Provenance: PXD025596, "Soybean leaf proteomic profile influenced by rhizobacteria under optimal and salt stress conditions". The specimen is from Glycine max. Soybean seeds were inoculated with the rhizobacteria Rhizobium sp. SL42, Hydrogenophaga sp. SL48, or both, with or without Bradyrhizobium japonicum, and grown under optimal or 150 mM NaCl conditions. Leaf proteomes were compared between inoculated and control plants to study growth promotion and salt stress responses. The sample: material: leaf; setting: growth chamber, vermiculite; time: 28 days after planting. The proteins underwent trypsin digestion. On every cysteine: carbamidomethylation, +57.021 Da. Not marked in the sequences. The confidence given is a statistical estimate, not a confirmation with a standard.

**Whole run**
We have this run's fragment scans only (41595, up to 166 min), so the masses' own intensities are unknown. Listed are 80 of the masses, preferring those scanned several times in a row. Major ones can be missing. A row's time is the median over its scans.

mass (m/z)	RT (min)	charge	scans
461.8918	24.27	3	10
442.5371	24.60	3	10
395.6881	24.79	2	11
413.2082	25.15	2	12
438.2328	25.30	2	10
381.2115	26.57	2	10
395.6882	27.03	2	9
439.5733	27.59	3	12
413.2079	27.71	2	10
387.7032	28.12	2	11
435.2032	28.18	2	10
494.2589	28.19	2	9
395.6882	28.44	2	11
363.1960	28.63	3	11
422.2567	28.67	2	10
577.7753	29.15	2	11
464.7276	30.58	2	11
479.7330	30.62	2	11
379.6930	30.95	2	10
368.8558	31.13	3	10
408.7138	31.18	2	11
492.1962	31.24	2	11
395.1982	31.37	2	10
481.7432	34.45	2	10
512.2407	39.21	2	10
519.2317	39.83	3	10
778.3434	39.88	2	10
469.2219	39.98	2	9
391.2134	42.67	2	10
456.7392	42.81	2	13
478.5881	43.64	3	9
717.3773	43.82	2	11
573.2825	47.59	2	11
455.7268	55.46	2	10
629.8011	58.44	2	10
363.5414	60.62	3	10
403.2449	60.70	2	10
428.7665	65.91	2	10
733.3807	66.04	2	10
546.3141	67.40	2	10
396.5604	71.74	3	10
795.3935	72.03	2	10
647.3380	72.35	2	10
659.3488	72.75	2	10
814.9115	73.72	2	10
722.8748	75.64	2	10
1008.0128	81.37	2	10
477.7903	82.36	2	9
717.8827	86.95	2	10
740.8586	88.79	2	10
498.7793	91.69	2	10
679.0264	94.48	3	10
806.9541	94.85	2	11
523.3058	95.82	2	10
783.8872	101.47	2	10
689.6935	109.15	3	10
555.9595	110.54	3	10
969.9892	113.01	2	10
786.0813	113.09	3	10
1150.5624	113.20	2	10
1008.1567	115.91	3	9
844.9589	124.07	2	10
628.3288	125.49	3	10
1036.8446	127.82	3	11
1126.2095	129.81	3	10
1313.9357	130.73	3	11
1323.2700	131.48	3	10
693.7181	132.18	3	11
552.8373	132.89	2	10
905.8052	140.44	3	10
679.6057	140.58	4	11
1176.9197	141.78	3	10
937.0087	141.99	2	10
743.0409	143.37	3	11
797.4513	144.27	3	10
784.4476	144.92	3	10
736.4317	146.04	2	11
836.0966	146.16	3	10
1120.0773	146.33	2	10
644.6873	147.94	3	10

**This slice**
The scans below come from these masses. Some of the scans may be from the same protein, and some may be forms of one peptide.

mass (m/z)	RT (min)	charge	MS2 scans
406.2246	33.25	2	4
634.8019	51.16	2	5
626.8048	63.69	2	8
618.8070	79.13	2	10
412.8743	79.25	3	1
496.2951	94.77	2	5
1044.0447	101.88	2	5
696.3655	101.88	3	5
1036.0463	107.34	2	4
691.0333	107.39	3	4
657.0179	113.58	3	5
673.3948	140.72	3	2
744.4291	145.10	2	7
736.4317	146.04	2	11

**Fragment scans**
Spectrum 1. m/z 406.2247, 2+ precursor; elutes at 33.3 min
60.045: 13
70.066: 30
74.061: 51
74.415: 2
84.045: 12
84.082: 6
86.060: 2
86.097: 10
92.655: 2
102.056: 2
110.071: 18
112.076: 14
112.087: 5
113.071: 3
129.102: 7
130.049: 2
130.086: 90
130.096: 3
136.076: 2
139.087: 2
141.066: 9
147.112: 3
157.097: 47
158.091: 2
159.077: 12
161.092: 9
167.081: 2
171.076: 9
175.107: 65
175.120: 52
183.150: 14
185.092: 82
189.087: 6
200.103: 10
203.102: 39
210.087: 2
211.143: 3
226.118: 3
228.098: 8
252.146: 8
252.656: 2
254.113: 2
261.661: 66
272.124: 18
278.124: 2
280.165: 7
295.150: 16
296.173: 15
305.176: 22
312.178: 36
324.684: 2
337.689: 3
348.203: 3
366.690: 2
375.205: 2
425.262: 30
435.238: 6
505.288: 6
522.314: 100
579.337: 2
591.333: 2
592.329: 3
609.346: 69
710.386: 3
Candidate: TTSPIHR (0.99)
Identified fragments: 60.05 Imm-S, 70.07 Imm-P, 74.06 a1, 86.10 Imm-L/I, 110.07 Imm-H, 112.09 Imm-R-NH3, 158.09 y1-NH3, 161.09 int. TS-CO, 171.08 int. TS-H2O, 175.11 a2, 175.12 y1, 183.15 int. PI-CO, 185.09 b2-H2O, 189.09 int. TS, 203.10 b2, 211.14 int. PI, 261.66 y4 2+, 272.12 b3-H2O, 295.15 y2-NH3, 296.17 y5-H2O 2+, 305.18 y5 2+, 312.18 y2, 348.20 int. PIH, 425.26 y3, 435.24 int. SPIH, 505.29 y4-NH3, 522.31 y4, 591.33 y5-H2O, 609.35 y5

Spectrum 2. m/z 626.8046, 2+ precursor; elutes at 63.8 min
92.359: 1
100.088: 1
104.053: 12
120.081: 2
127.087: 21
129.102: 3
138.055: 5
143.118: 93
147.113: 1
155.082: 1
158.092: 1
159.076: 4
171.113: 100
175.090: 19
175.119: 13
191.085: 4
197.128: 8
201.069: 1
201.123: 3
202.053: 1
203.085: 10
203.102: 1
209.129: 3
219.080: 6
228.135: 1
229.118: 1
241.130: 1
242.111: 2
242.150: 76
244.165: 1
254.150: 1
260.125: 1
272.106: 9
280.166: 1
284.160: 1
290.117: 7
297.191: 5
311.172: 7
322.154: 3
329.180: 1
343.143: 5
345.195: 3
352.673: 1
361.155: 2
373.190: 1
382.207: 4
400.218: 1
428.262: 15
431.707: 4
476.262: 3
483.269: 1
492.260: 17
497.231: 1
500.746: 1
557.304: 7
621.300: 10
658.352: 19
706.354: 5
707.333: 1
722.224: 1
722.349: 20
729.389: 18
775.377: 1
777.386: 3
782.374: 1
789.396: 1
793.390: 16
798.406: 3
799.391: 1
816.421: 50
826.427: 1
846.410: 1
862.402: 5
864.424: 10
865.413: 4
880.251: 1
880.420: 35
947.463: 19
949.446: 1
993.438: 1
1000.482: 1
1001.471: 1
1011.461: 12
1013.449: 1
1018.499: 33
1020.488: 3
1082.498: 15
Candidate: AVAMSATEGLM(+15.99)R (0.99)
Identified fragments: 104.05 Imm-M, 143.12 a2, 158.09 y1-NH3, 159.08 int. SA, 171.11 b2, 175.09 int. AM-CO, 175.12 y1, 191.09 int. MS-CO, 201.07 int. MS-H2O, 203.09 int. AM, 219.08 int. MS, 242.15 b3, 260.13 int. SAT, 272.11 int. AMS-H2O, 290.12 int. AMS, 322.15 y2, 345.20 a4, 352.67 y6-H2O 2+, 361.16 int. AMSA, 373.19 b4, 428.26 y4-CH4SO, 431.71 y8-H2O 2+, 492.26 y4, 497.23 y9-H2O 2+, 557.30 y5-CH4SO, 621.30 y5, 658.35 y6-CH4SO, 722.35 y6, 729.39 y7-CH4SO, 775.38 y7-H2O, 793.39 y7, 816.42 y8-CH4SO, 862.40 y8-H2O, 880.42 y8, 947.46 y9-CH4SO, 1011.46 y9, 1018.50 y10-CH4SO, 1082.50 y10

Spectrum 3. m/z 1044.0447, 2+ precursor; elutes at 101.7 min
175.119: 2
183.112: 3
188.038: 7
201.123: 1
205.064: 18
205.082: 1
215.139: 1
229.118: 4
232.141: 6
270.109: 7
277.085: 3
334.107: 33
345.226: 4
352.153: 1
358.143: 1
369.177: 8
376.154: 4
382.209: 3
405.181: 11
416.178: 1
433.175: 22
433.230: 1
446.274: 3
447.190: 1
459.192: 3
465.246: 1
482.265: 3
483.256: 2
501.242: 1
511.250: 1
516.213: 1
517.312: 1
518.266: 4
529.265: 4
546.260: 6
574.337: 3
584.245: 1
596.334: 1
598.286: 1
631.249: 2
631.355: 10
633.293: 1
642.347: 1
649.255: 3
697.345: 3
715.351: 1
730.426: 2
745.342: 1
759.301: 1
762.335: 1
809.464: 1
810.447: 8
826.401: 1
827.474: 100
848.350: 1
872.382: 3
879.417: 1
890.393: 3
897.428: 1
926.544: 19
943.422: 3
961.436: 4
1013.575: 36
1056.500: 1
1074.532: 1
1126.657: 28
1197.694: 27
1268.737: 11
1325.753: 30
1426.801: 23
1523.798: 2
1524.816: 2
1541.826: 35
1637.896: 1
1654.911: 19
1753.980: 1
Candidate: GM(+15.99)EVIDTGAALSVPVGGATLGR (0.99)
Identified fragments: 175.12 y1, 183.11 int. LS-H2O, 201.12 int. LS, 205.06 b2, 215.14 int. TL, 229.12 int. EV, 232.14 y2, 270.11 b3-CH4SO, 277.09 int. M(+15.99)E, 334.11 b3, 345.23 y3, 358.14 int. M(+15.99)EV-H2O, 369.18 b4-CH4SO, 376.15 int. M(+15.99)EV, 382.21 int. PVGGA, 405.18 a4, 433.18 b4, 446.27 y4, 483.26 int. PVGGAT, 517.31 y5, 518.27 a5, 546.26 b5, 574.34 y6, 631.36 y7, 730.43 y8, 762.34 b7, 809.46 y9-H2O, 810.45 y9-NH3, 826.40 b9-CH4SO, 827.47 y9, 872.38 b9-H2O, 890.39 b9, 897.43 b10-CH4SO, 926.54 y10, 943.42 b10-H2O, 961.44 b10, 1013.58 y11, 1056.50 b11-H2O, 1126.66 y12, 1197.69 y13, 1268.74 y14, 1325.75 y15, 1426.80 y16, 1524.82 y17-NH3, 1541.83 y17, 1637.90 y18-NH3, 1654.91 y18, 1753.98 y19

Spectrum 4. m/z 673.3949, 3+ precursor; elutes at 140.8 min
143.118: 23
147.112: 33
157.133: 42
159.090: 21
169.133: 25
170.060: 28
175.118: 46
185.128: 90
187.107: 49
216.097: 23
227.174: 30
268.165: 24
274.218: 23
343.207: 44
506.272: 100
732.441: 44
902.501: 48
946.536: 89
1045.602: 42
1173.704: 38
Candidate: LAIFETGIKVVDLLAPYR (0.90)
Identified fragments: 157.13 a2, 175.12 y1, 185.13 b2, 227.17 int. LL, 506.27 y4, 732.44 y6, 946.54 y8, 1045.60 y9, 1173.70 y10

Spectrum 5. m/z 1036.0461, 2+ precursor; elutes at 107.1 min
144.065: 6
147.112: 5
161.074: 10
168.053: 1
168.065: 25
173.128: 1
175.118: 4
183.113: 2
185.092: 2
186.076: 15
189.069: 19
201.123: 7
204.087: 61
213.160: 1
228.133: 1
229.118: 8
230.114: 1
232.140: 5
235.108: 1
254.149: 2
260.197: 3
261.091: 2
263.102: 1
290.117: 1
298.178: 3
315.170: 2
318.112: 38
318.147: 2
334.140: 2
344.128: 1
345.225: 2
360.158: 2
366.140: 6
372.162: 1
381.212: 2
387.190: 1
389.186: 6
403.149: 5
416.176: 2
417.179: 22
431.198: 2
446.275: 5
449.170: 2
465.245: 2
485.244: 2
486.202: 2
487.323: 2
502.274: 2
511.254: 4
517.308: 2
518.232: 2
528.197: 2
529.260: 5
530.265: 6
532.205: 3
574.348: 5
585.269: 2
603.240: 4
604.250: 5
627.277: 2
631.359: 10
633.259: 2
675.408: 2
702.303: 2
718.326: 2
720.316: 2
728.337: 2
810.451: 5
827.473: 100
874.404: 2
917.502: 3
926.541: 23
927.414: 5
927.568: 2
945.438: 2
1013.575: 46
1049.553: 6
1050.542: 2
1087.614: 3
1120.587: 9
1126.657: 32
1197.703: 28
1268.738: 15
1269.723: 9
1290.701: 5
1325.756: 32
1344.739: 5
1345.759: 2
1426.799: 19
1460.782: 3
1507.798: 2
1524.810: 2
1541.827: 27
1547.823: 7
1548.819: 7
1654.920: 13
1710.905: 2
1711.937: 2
Relative to scan 3, the neutral mass is about 16.00 Da lighter. Shared peaks include scan 3's y11, y12, y13, y14, y15, y16, y17 and y18. Moved by the same mass: scan 3's b2 to 189.07, b3 to 318.11, b4 to 417.18, b5 to 530.27, b9 to 874.40.
Candidate: GMEVIDTGAALSVPVGGATLGR (0.99)
Identified fragments: 161.07 a2, 173.13 int. LS-CO, 175.12 y1, 183.11 int. LS-H2O, 189.07 b2, 201.12 int. LS, 213.16 int. VI, 229.12 int. EV, 230.11 int. TGA, 232.14 y2, 254.15 int. PVG, 261.09 int. ME, 290.12 a3, 318.11 b3, 345.23 y3, 360.16 int. MEV, 387.19 int. IDTG, 389.19 a4, 417.18 b4, 446.28 y4, 517.31 y5, 530.27 b5, 627.28 b6-H2O, 631.36 y7, 728.34 b7-H2O, 810.45 y9-NH3, 827.47 y9, 874.40 b9, 926.54 y10, 927.41 b10-H2O, 945.44 b10, 1013.58 y11, 1126.66 y12, 1197.70 y13, 1268.74 y14, 1325.76 y15, 1426.80 y16, 1524.81 y17-NH3, 1541.83 y17, 1654.92 y18

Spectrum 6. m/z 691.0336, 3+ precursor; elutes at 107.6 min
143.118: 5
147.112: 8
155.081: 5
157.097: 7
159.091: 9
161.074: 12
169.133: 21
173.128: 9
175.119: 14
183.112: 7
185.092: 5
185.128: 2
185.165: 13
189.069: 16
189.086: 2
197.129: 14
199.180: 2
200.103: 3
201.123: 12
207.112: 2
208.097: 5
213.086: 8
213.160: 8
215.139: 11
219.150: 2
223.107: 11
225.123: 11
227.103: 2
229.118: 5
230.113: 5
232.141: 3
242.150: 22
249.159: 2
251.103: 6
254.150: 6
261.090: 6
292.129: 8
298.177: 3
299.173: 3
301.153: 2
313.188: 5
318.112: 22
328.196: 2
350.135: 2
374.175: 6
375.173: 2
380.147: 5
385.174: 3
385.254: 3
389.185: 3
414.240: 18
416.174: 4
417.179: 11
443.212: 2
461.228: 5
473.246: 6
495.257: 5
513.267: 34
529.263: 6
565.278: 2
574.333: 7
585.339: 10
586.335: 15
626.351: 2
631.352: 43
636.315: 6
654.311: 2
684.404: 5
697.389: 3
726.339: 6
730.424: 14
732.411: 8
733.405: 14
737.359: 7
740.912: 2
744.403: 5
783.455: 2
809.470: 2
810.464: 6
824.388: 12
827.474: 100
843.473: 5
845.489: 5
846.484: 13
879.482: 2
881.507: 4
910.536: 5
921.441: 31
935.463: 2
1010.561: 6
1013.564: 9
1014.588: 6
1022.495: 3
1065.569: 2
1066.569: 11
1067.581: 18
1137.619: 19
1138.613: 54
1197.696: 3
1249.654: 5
Same neutral mass as scan 5, in a different charge state. The peaks in common include scan 5's b2, b3, b4, y1, y2, y7, y9 and y13.
Candidate: GMEVIDTGAALSVPVGGATLGR (0.99)
Identified fragments: 161.07 a2, 175.12 y1, 189.07 b2, 200.10 int. GAA, 230.11 int. TGA, 232.14 y2, 254.15 int. PVG, 301.15 int. TGAA, 313.19 int. GAAL, 318.11 b3, 328.20 y3-NH3, 389.19 a4, 414.24 y9 2+, 417.18 b4, 473.25 int. MEVI, 574.33 y6, 626.35 y14-NH3 2+, 631.35 y7, 730.42 y8, 809.47 y9-H2O, 827.47 y9, 1197.70 y13

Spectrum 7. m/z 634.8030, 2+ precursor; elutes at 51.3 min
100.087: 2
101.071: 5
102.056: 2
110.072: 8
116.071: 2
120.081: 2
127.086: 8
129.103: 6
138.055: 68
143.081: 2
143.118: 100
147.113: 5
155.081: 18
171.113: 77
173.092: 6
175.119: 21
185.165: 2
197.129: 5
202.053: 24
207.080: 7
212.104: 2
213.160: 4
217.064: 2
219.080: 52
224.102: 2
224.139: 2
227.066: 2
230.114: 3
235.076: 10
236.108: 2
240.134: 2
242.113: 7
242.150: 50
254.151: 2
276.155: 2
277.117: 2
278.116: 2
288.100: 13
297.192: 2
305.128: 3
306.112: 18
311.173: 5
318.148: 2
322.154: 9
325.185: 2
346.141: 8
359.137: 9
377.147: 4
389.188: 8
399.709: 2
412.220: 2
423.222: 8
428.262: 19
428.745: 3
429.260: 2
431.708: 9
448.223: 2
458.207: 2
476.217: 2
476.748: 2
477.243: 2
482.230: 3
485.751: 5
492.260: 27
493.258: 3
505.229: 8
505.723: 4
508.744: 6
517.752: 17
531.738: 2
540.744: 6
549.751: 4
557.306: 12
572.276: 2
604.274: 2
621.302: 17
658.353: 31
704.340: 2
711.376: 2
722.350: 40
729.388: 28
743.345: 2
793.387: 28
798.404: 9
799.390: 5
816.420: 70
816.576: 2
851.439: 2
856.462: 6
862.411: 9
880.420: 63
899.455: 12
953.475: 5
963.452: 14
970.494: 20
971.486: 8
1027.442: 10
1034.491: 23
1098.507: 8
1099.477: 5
Against scan 2, the neutral mass is about 16.00 Da heavier. Recurring here: that scan's b3, y1, y2, y4, y5, y6, y7 and y8. Moved by the same mass: that scan's b4 to 389.19.
Candidate: AVAM(+15.99)SATEGLM(+15.99)R (0.99)
Identified fragments: 102.06 Imm-E, 143.12 a2, 155.08 int. AT-H2O, 171.11 b2, 173.09 int. AT, 175.12 y1, 207.08 int. M(+15.99)S-CO, 217.06 int. M(+15.99)S-H2O, 219.08 int. AM(+15.99), 224.14 b3-H2O, 235.08 int. M(+15.99)S, 242.15 b3, 288.10 int. AM(+15.99)S-H2O, 305.13 y2-NH3, 306.11 int. AM(+15.99)S, 318.15 int. VAM(+15.99), 322.15 y2, 325.19 b4-CH4SO, 377.15 int. AM(+15.99)SA, 389.19 b4, 412.22 b5-CH4SO, 428.26 y4-CH4SO, 431.71 y8-H2O 2+, 448.22 a5, 458.21 b5-H2O, 476.22 b5, 492.26 y4, 505.23 y9-H2O 2+, 505.72 y9-NH3 2+, 517.75 y10-CH4SO 2+, 540.74 y10-H2O 2+, 549.75 y10 2+, 557.31 y5-CH4SO, 604.27 y5-NH3, 621.30 y5, 658.35 y6-CH4SO, 704.34 y6-H2O, 722.35 y6, 729.39 y7-CH4SO, 793.39 y7, 816.42 y8-CH4SO, 862.41 y8-H2O, 880.42 y8, 963.45 y9-CH4SO, 1034.49 y10-CH4SO

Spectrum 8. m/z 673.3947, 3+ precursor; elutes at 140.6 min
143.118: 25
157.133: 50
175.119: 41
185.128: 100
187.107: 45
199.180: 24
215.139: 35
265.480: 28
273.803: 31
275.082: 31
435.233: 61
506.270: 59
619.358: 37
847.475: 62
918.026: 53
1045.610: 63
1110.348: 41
The same precursor as scan 4 and at about the same time. Shared peaks include that scan's b2, y1, y4 and y9.
Candidate: LAIFETGIKVVDLLAPYR (0.90)
Identified fragments: 157.13 a2, 175.12 y1, 185.13 b2, 435.23 y3, 506.27 y4, 619.36 y5, 847.48 y7, 1045.61 y9

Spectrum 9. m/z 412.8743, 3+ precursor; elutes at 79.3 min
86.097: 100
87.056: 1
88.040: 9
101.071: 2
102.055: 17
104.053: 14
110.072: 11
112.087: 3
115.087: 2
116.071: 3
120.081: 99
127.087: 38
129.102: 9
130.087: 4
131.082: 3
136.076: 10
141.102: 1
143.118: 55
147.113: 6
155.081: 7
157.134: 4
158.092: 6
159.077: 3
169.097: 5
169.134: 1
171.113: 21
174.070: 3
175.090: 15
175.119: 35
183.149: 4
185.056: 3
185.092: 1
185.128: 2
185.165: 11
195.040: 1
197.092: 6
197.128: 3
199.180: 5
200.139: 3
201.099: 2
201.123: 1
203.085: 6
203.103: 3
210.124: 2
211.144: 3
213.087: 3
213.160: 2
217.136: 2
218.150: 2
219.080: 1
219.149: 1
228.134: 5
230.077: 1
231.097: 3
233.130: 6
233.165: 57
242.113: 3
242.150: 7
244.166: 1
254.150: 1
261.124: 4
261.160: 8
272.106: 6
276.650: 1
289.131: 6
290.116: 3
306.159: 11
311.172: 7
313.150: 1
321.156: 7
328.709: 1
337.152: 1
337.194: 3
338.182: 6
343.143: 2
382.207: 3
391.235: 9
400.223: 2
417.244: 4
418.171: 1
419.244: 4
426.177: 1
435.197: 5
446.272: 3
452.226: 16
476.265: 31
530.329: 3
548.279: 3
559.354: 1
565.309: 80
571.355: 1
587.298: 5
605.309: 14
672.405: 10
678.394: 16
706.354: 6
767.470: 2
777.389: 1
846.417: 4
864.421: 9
Relative to scan 2, this peptide measures about 15.99 Da lighter. The peaks in common include that scan's b2, b3 and y1. Moved by the same mass: that scan's y2 to 306.16, y4 to 476.27, y5 to 605.31, y6 to 706.35, y7 to 777.39.
Candidate: AVAMSATEGLMR (0.99)
Identified fragments: 86.10 Imm-L/I, 102.06 Imm-E, 104.05 Imm-M, 112.09 Imm-R-NH3, 143.12 a2, 158.09 y1-NH3, 171.11 b2, 175.12 y1, 210.12 y3 2+, 242.15 b3, 272.11 int. AMS-H2O, 289.13 y2-NH3, 290.12 int. AMS, 306.16 y2, 419.24 y3, 476.27 y4, 587.30 y5-H2O, 605.31 y5, 706.35 y6, 777.39 y7, 846.42 y8-H2O, 864.42 y8

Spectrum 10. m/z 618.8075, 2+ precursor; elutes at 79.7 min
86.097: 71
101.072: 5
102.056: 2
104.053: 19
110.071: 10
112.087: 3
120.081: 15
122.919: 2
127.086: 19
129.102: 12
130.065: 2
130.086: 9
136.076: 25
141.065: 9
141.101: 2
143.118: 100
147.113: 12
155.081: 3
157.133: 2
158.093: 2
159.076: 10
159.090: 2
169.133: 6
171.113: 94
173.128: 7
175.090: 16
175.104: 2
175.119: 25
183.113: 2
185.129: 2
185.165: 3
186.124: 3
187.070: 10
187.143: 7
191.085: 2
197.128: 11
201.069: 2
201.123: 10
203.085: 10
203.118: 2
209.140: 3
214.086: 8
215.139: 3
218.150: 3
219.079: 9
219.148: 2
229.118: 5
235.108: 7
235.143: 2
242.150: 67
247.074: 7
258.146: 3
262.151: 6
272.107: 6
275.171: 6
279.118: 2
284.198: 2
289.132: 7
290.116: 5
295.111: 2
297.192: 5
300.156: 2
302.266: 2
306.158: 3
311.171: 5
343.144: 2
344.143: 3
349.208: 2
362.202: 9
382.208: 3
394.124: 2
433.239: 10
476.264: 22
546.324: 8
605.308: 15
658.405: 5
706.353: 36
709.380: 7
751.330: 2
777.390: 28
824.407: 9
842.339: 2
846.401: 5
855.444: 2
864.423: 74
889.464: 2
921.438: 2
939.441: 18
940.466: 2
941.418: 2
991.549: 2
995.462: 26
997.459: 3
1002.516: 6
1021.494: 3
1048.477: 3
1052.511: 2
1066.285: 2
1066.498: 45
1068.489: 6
Same neutral mass as scan 9, at another charge and at about the same time. Recurring here: scan 9's b3, y1, y2, y4, y5, y6, y7 and y8.
Candidate: AVAMSATEGLMR (0.99)
Identified fragments: 86.10 Imm-L/I, 102.06 Imm-E, 104.05 Imm-M, 112.09 Imm-R-NH3, 141.07 int. SA-H2O, 143.12 a2, 158.09 y1-NH3, 159.08 int. SA, 171.11 b2, 175.09 int. AM-CO, 175.12 y1, 187.07 int. EG, 191.09 int. MS-CO, 201.07 int. MS-H2O, 203.09 int. AM, 219.08 int. MS, 242.15 b3, 272.11 int. AMS-H2O, 289.13 y2-NH3, 290.12 int. AMS, 300.16 int. EGL, 306.16 y2, 476.26 y4, 605.31 y5, 706.35 y6, 777.39 y7, 864.42 y8, 995.46 y9, 1066.50 y10

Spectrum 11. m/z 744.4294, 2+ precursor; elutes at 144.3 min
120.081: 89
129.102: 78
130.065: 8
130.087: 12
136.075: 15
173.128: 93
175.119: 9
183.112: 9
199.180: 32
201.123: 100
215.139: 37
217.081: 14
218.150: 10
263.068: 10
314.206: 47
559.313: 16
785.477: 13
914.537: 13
Candidate: TVLIM(+15.99)ELINNIAK (0.99)
Identified fragments: 129.10 y1-H2O, 130.09 y1-NH3, 173.13 a2, 183.11 b2-H2O, 201.12 b2, 218.15 y2, 314.21 b3, 559.31 y5, 785.48 y7, 914.54 y8

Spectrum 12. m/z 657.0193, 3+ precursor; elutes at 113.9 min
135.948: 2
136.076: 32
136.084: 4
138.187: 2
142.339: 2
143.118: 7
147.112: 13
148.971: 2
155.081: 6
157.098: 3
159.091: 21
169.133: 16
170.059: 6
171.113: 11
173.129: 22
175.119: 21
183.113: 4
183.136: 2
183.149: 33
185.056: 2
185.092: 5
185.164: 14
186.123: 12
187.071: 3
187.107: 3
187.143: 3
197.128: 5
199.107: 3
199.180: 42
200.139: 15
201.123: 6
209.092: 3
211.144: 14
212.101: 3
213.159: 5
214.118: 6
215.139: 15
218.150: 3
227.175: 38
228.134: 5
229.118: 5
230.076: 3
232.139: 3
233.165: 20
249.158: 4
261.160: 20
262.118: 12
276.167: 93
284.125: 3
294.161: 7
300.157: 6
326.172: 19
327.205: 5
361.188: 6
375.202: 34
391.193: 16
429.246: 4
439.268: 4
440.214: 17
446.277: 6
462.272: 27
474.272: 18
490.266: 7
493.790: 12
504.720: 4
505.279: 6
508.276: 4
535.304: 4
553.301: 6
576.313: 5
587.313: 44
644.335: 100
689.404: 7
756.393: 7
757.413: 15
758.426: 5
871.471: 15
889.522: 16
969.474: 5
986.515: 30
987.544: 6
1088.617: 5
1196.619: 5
Candidate: IFNVLGEPIDNLGPVDTR (0.99)
Identified fragments: 143.12 int. LG-CO, 155.08 int. GP, 169.13 int. PV-CO, 171.11 int. LG, 175.12 y1, 183.15 int. PI-CO, 185.16 int. VL-CO, 186.12 int. NV-CO, 187.07 int. GE, 197.13 int. PV, 200.14 int. NL-CO, 201.12 int. ID-CO, 211.14 int. PI, 213.16 int. VL, 214.12 int. NV, 228.13 int. NL, 229.12 int. ID, 230.08 int. DN, 233.17 a2, 261.16 b2, 262.12 int. FN, 276.17 y2, 284.13 int. GEP, 294.16 y5 2+, 300.16 int. LGE, 326.17 int. PID, 327.21 int. NVL, 361.19 int. FNV, 375.20 b3, 391.19 y3, 440.21 int. PIDN, 446.28 a4, 474.27 b4, 490.27 y4, 553.30 int. PIDNL, 587.31 y5, 644.34 y6, 756.39 b7-NH3, 757.41 y7, 871.47 y8, 969.47 y9-NH3, 1196.62 y11

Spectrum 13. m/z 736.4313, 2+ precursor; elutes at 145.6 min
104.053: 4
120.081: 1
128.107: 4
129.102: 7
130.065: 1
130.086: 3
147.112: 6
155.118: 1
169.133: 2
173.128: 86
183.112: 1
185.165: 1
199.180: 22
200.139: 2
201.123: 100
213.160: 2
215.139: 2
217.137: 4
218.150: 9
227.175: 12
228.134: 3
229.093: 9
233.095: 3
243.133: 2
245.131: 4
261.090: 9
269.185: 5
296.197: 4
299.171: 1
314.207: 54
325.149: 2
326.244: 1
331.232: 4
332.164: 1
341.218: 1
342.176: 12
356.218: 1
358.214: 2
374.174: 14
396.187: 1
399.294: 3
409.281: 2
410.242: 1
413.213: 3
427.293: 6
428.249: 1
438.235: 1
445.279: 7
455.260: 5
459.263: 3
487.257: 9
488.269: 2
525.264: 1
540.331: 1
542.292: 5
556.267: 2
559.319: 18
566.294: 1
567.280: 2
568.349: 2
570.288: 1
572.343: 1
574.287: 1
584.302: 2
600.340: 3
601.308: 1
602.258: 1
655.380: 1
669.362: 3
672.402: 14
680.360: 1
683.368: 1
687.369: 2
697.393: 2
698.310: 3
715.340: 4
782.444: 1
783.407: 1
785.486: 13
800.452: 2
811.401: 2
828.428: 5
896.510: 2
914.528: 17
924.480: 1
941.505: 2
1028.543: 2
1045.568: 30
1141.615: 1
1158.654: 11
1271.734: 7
Relative to scan 11, the neutral mass is about 16.00 Da lighter. Recurring here: scan 11's b2, b3, y2, y5, y7 and y8.
Candidate: TVLIMELINNIAK (0.99)
Identified fragments: 104.05 Imm-M, 129.10 y1-H2O, 130.09 y1-NH3, 147.11 y1, 173.13 a2, 183.11 b2-H2O, 185.17 int. VL-CO, 199.18 int. LI-CO, 200.14 y2-H2O, 201.12 b2, 213.16 int. VL, 215.14 int. EL-CO, 217.14 int. IM-CO, 218.15 y2, 227.18 int. LI, 228.13 int. IN, 229.09 int. NN, 233.10 int. ME-CO, 243.13 int. EL, 245.13 int. IM, 261.09 int. ME, 296.20 b3-H2O, 299.17 int. NIA, 314.21 b3, 326.24 int. VLI, 331.23 y3, 341.22 int. LIN, 342.18 int. INN, 356.22 int. ELI, 358.21 int. LIM, 374.17 int. IME, 399.29 a4, 409.28 b4-H2O, 413.21 int. NNIA, 427.29 b4, 428.25 y4-NH3, 445.28 y4, 455.26 int. LINN, 487.26 int. LIME, 542.29 y5-NH3, 559.32 y5, 655.38 y6-NH3, 669.36 b6-H2O, 672.40 y6, 687.37 b6, 782.44 b7-H2O, 785.49 y7, 800.45 b7, 896.51 y8-H2O, 914.53 y8, 1028.54 y9-NH3, 1045.57 y9, 1141.62 b10, 1158.65 y10, 1271.73 y11

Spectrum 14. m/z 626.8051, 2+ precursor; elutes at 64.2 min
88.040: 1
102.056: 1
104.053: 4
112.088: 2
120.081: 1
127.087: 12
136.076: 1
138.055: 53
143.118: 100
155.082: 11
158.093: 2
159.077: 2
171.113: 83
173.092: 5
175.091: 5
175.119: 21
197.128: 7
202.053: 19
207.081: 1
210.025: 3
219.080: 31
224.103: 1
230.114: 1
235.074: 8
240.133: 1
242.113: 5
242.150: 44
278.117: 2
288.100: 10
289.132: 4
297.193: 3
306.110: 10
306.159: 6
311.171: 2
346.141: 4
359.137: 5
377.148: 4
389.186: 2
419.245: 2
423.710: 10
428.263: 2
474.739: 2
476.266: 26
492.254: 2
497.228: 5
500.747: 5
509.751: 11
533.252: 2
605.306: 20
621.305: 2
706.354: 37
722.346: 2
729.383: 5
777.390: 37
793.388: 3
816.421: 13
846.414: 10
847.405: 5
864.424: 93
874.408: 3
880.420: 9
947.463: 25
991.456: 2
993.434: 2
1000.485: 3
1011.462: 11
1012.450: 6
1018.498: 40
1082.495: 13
Same precursor as scan 2 and at about the same time. A modification may sit on another residue here, which would move the fragments between the two sites. Shared peaks include that scan's b2, b3, y1, y9 and y10.
Candidate: AVAM(+15.99)SATEGLMR (0.99)
Identified fragments: 102.06 Imm-E, 104.05 Imm-M, 112.09 Imm-R-NH3, 143.12 a2, 155.08 int. AT-H2O, 158.09 y1-NH3, 159.08 int. SA, 171.11 b2, 173.09 int. AT, 175.12 y1, 207.08 int. M(+15.99)S-CO, 219.08 int. AM(+15.99), 235.07 int. M(+15.99)S, 242.15 b3, 288.10 int. AM(+15.99)S-H2O, 289.13 y2-NH3, 306.11 int. AM(+15.99)S, 306.16 y2, 377.15 int. AM(+15.99)SA, 389.19 b4, 419.25 y3, 423.71 y8-H2O 2+, 476.27 y4, 497.23 y9-H2O 2+, 605.31 y5, 706.35 y6, 777.39 y7, 846.41 y8-H2O, 847.41 y8-NH3, 864.42 y8, 947.46 y9-CH4SO, 1011.46 y9, 1018.50 y10-CH4SO, 1082.50 y10

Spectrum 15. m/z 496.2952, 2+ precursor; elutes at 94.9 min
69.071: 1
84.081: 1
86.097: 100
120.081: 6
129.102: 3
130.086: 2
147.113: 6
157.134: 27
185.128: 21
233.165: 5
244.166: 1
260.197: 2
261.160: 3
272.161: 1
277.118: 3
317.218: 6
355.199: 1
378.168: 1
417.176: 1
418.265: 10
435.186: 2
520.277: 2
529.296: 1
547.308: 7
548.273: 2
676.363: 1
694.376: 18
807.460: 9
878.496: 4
Candidate: LAIFETGIK (0.99)
Identified fragments: 84.08 Imm-K-NH3, 86.10 Imm-L/I, 120.08 Imm-F, 129.10 y1-H2O, 130.09 y1-NH3, 147.11 y1, 157.13 a2, 185.13 b2, 233.17 int. IF-CO, 260.20 y2, 261.16 int. IF, 272.16 int. TGI, 277.12 int. FE, 317.22 y3, 378.17 int. FET, 418.27 y4, 435.19 int. FETG, 529.30 y5-H2O, 547.31 y5, 676.36 y6-H2O, 694.38 y6, 807.46 y7, 878.50 y8

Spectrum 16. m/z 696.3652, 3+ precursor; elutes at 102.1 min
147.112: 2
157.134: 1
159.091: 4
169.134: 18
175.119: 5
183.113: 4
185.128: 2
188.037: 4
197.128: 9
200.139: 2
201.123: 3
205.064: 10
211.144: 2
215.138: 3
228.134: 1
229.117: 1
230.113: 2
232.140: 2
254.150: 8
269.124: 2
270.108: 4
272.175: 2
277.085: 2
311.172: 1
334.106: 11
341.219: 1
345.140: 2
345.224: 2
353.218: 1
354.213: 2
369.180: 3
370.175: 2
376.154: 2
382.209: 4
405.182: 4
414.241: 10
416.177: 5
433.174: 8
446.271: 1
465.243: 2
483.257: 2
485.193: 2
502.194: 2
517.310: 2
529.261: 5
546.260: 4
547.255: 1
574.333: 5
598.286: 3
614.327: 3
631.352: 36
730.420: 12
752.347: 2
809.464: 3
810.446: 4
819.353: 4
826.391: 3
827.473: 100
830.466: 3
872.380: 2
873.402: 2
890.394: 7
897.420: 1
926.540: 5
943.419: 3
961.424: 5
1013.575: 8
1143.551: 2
Same neutral mass as scan 3, in a different charge state and at about the same time. Recurring here: that scan's y4, y5, y6, y7, y8, y9, y10 and y11.
Candidate: GM(+15.99)EVIDTGAALSVPVGGATLGR (0.99)
Identified fragments: 157.13 int. AL-CO, 169.13 int. VP-CO, 175.12 y1, 183.11 int. LS-H2O, 185.13 int. AL, 197.13 int. VP, 201.12 int. LS, 205.06 b2, 215.14 int. TL, 229.12 int. EV, 230.11 int. TGA, 232.14 y2, 254.15 int. PVG, 270.11 b3-CH4SO, 277.09 int. M(+15.99)E, 311.17 int. PVGG, 334.11 b3, 345.14 int. DTGA, 345.22 y3, 353.22 int. VPVG, 376.15 int. M(+15.99)EV, 382.21 int. PVGGA, 405.18 a4, 414.24 y9 2+, 433.17 b4, 446.27 y4, 483.26 int. PVGGAT, 517.31 y5, 546.26 b5, 574.33 y6, 614.33 y7-NH3, 631.35 y7, 730.42 y8, 809.46 y9-H2O, 810.45 y9-NH3, 819.35 b8, 826.39 b9-CH4SO, 827.47 y9, 872.38 b9-H2O, 890.39 b9, 926.54 y10, 943.42 b10-H2O, 961.42 b10, 1013.58 y11

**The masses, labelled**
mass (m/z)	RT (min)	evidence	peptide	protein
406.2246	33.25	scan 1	TTSPIHR	atpB
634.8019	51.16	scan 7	AVAM(+15.99)SATEGLM(+15.99)R	atpB
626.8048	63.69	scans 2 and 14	AVAM(+15.99)SATEGLMR	atpB
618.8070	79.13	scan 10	AVAMSATEGLMR	atpB
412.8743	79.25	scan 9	AVAMSATEGLMR	atpB
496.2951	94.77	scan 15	LAIFETGIK	atpB
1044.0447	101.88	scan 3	GM(+15.99)EVIDTGAALSVPVGGATLGR	atpB
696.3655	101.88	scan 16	GM(+15.99)EVIDTGAALSVPVGGATLGR	atpB
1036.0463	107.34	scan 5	GMEVIDTGAALSVPVGGATLGR	atpB
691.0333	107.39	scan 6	GMEVIDTGAALSVPVGGATLGR	atpB
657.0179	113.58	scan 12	IFNVLGEPIDNLGPVDTR	atpB
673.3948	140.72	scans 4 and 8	LAIFETGIKVVDLLAPYR	atpB
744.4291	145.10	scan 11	TVLIM(+15.99)ELINNIAK	atpB
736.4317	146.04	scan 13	TVLIMELINNIAK	atpB

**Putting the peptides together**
- Scans 1, 2, 3, 4, 5, 6, 7, 8, 9, 10, 11, 12, 13, 14, 15 and 16: 7 peptides of ATP synthase subunit beta, chloroplastic (atpB, Q2PMV0). These scans cover residues 76-134, 146-163 and 179-191 of its 498 residues.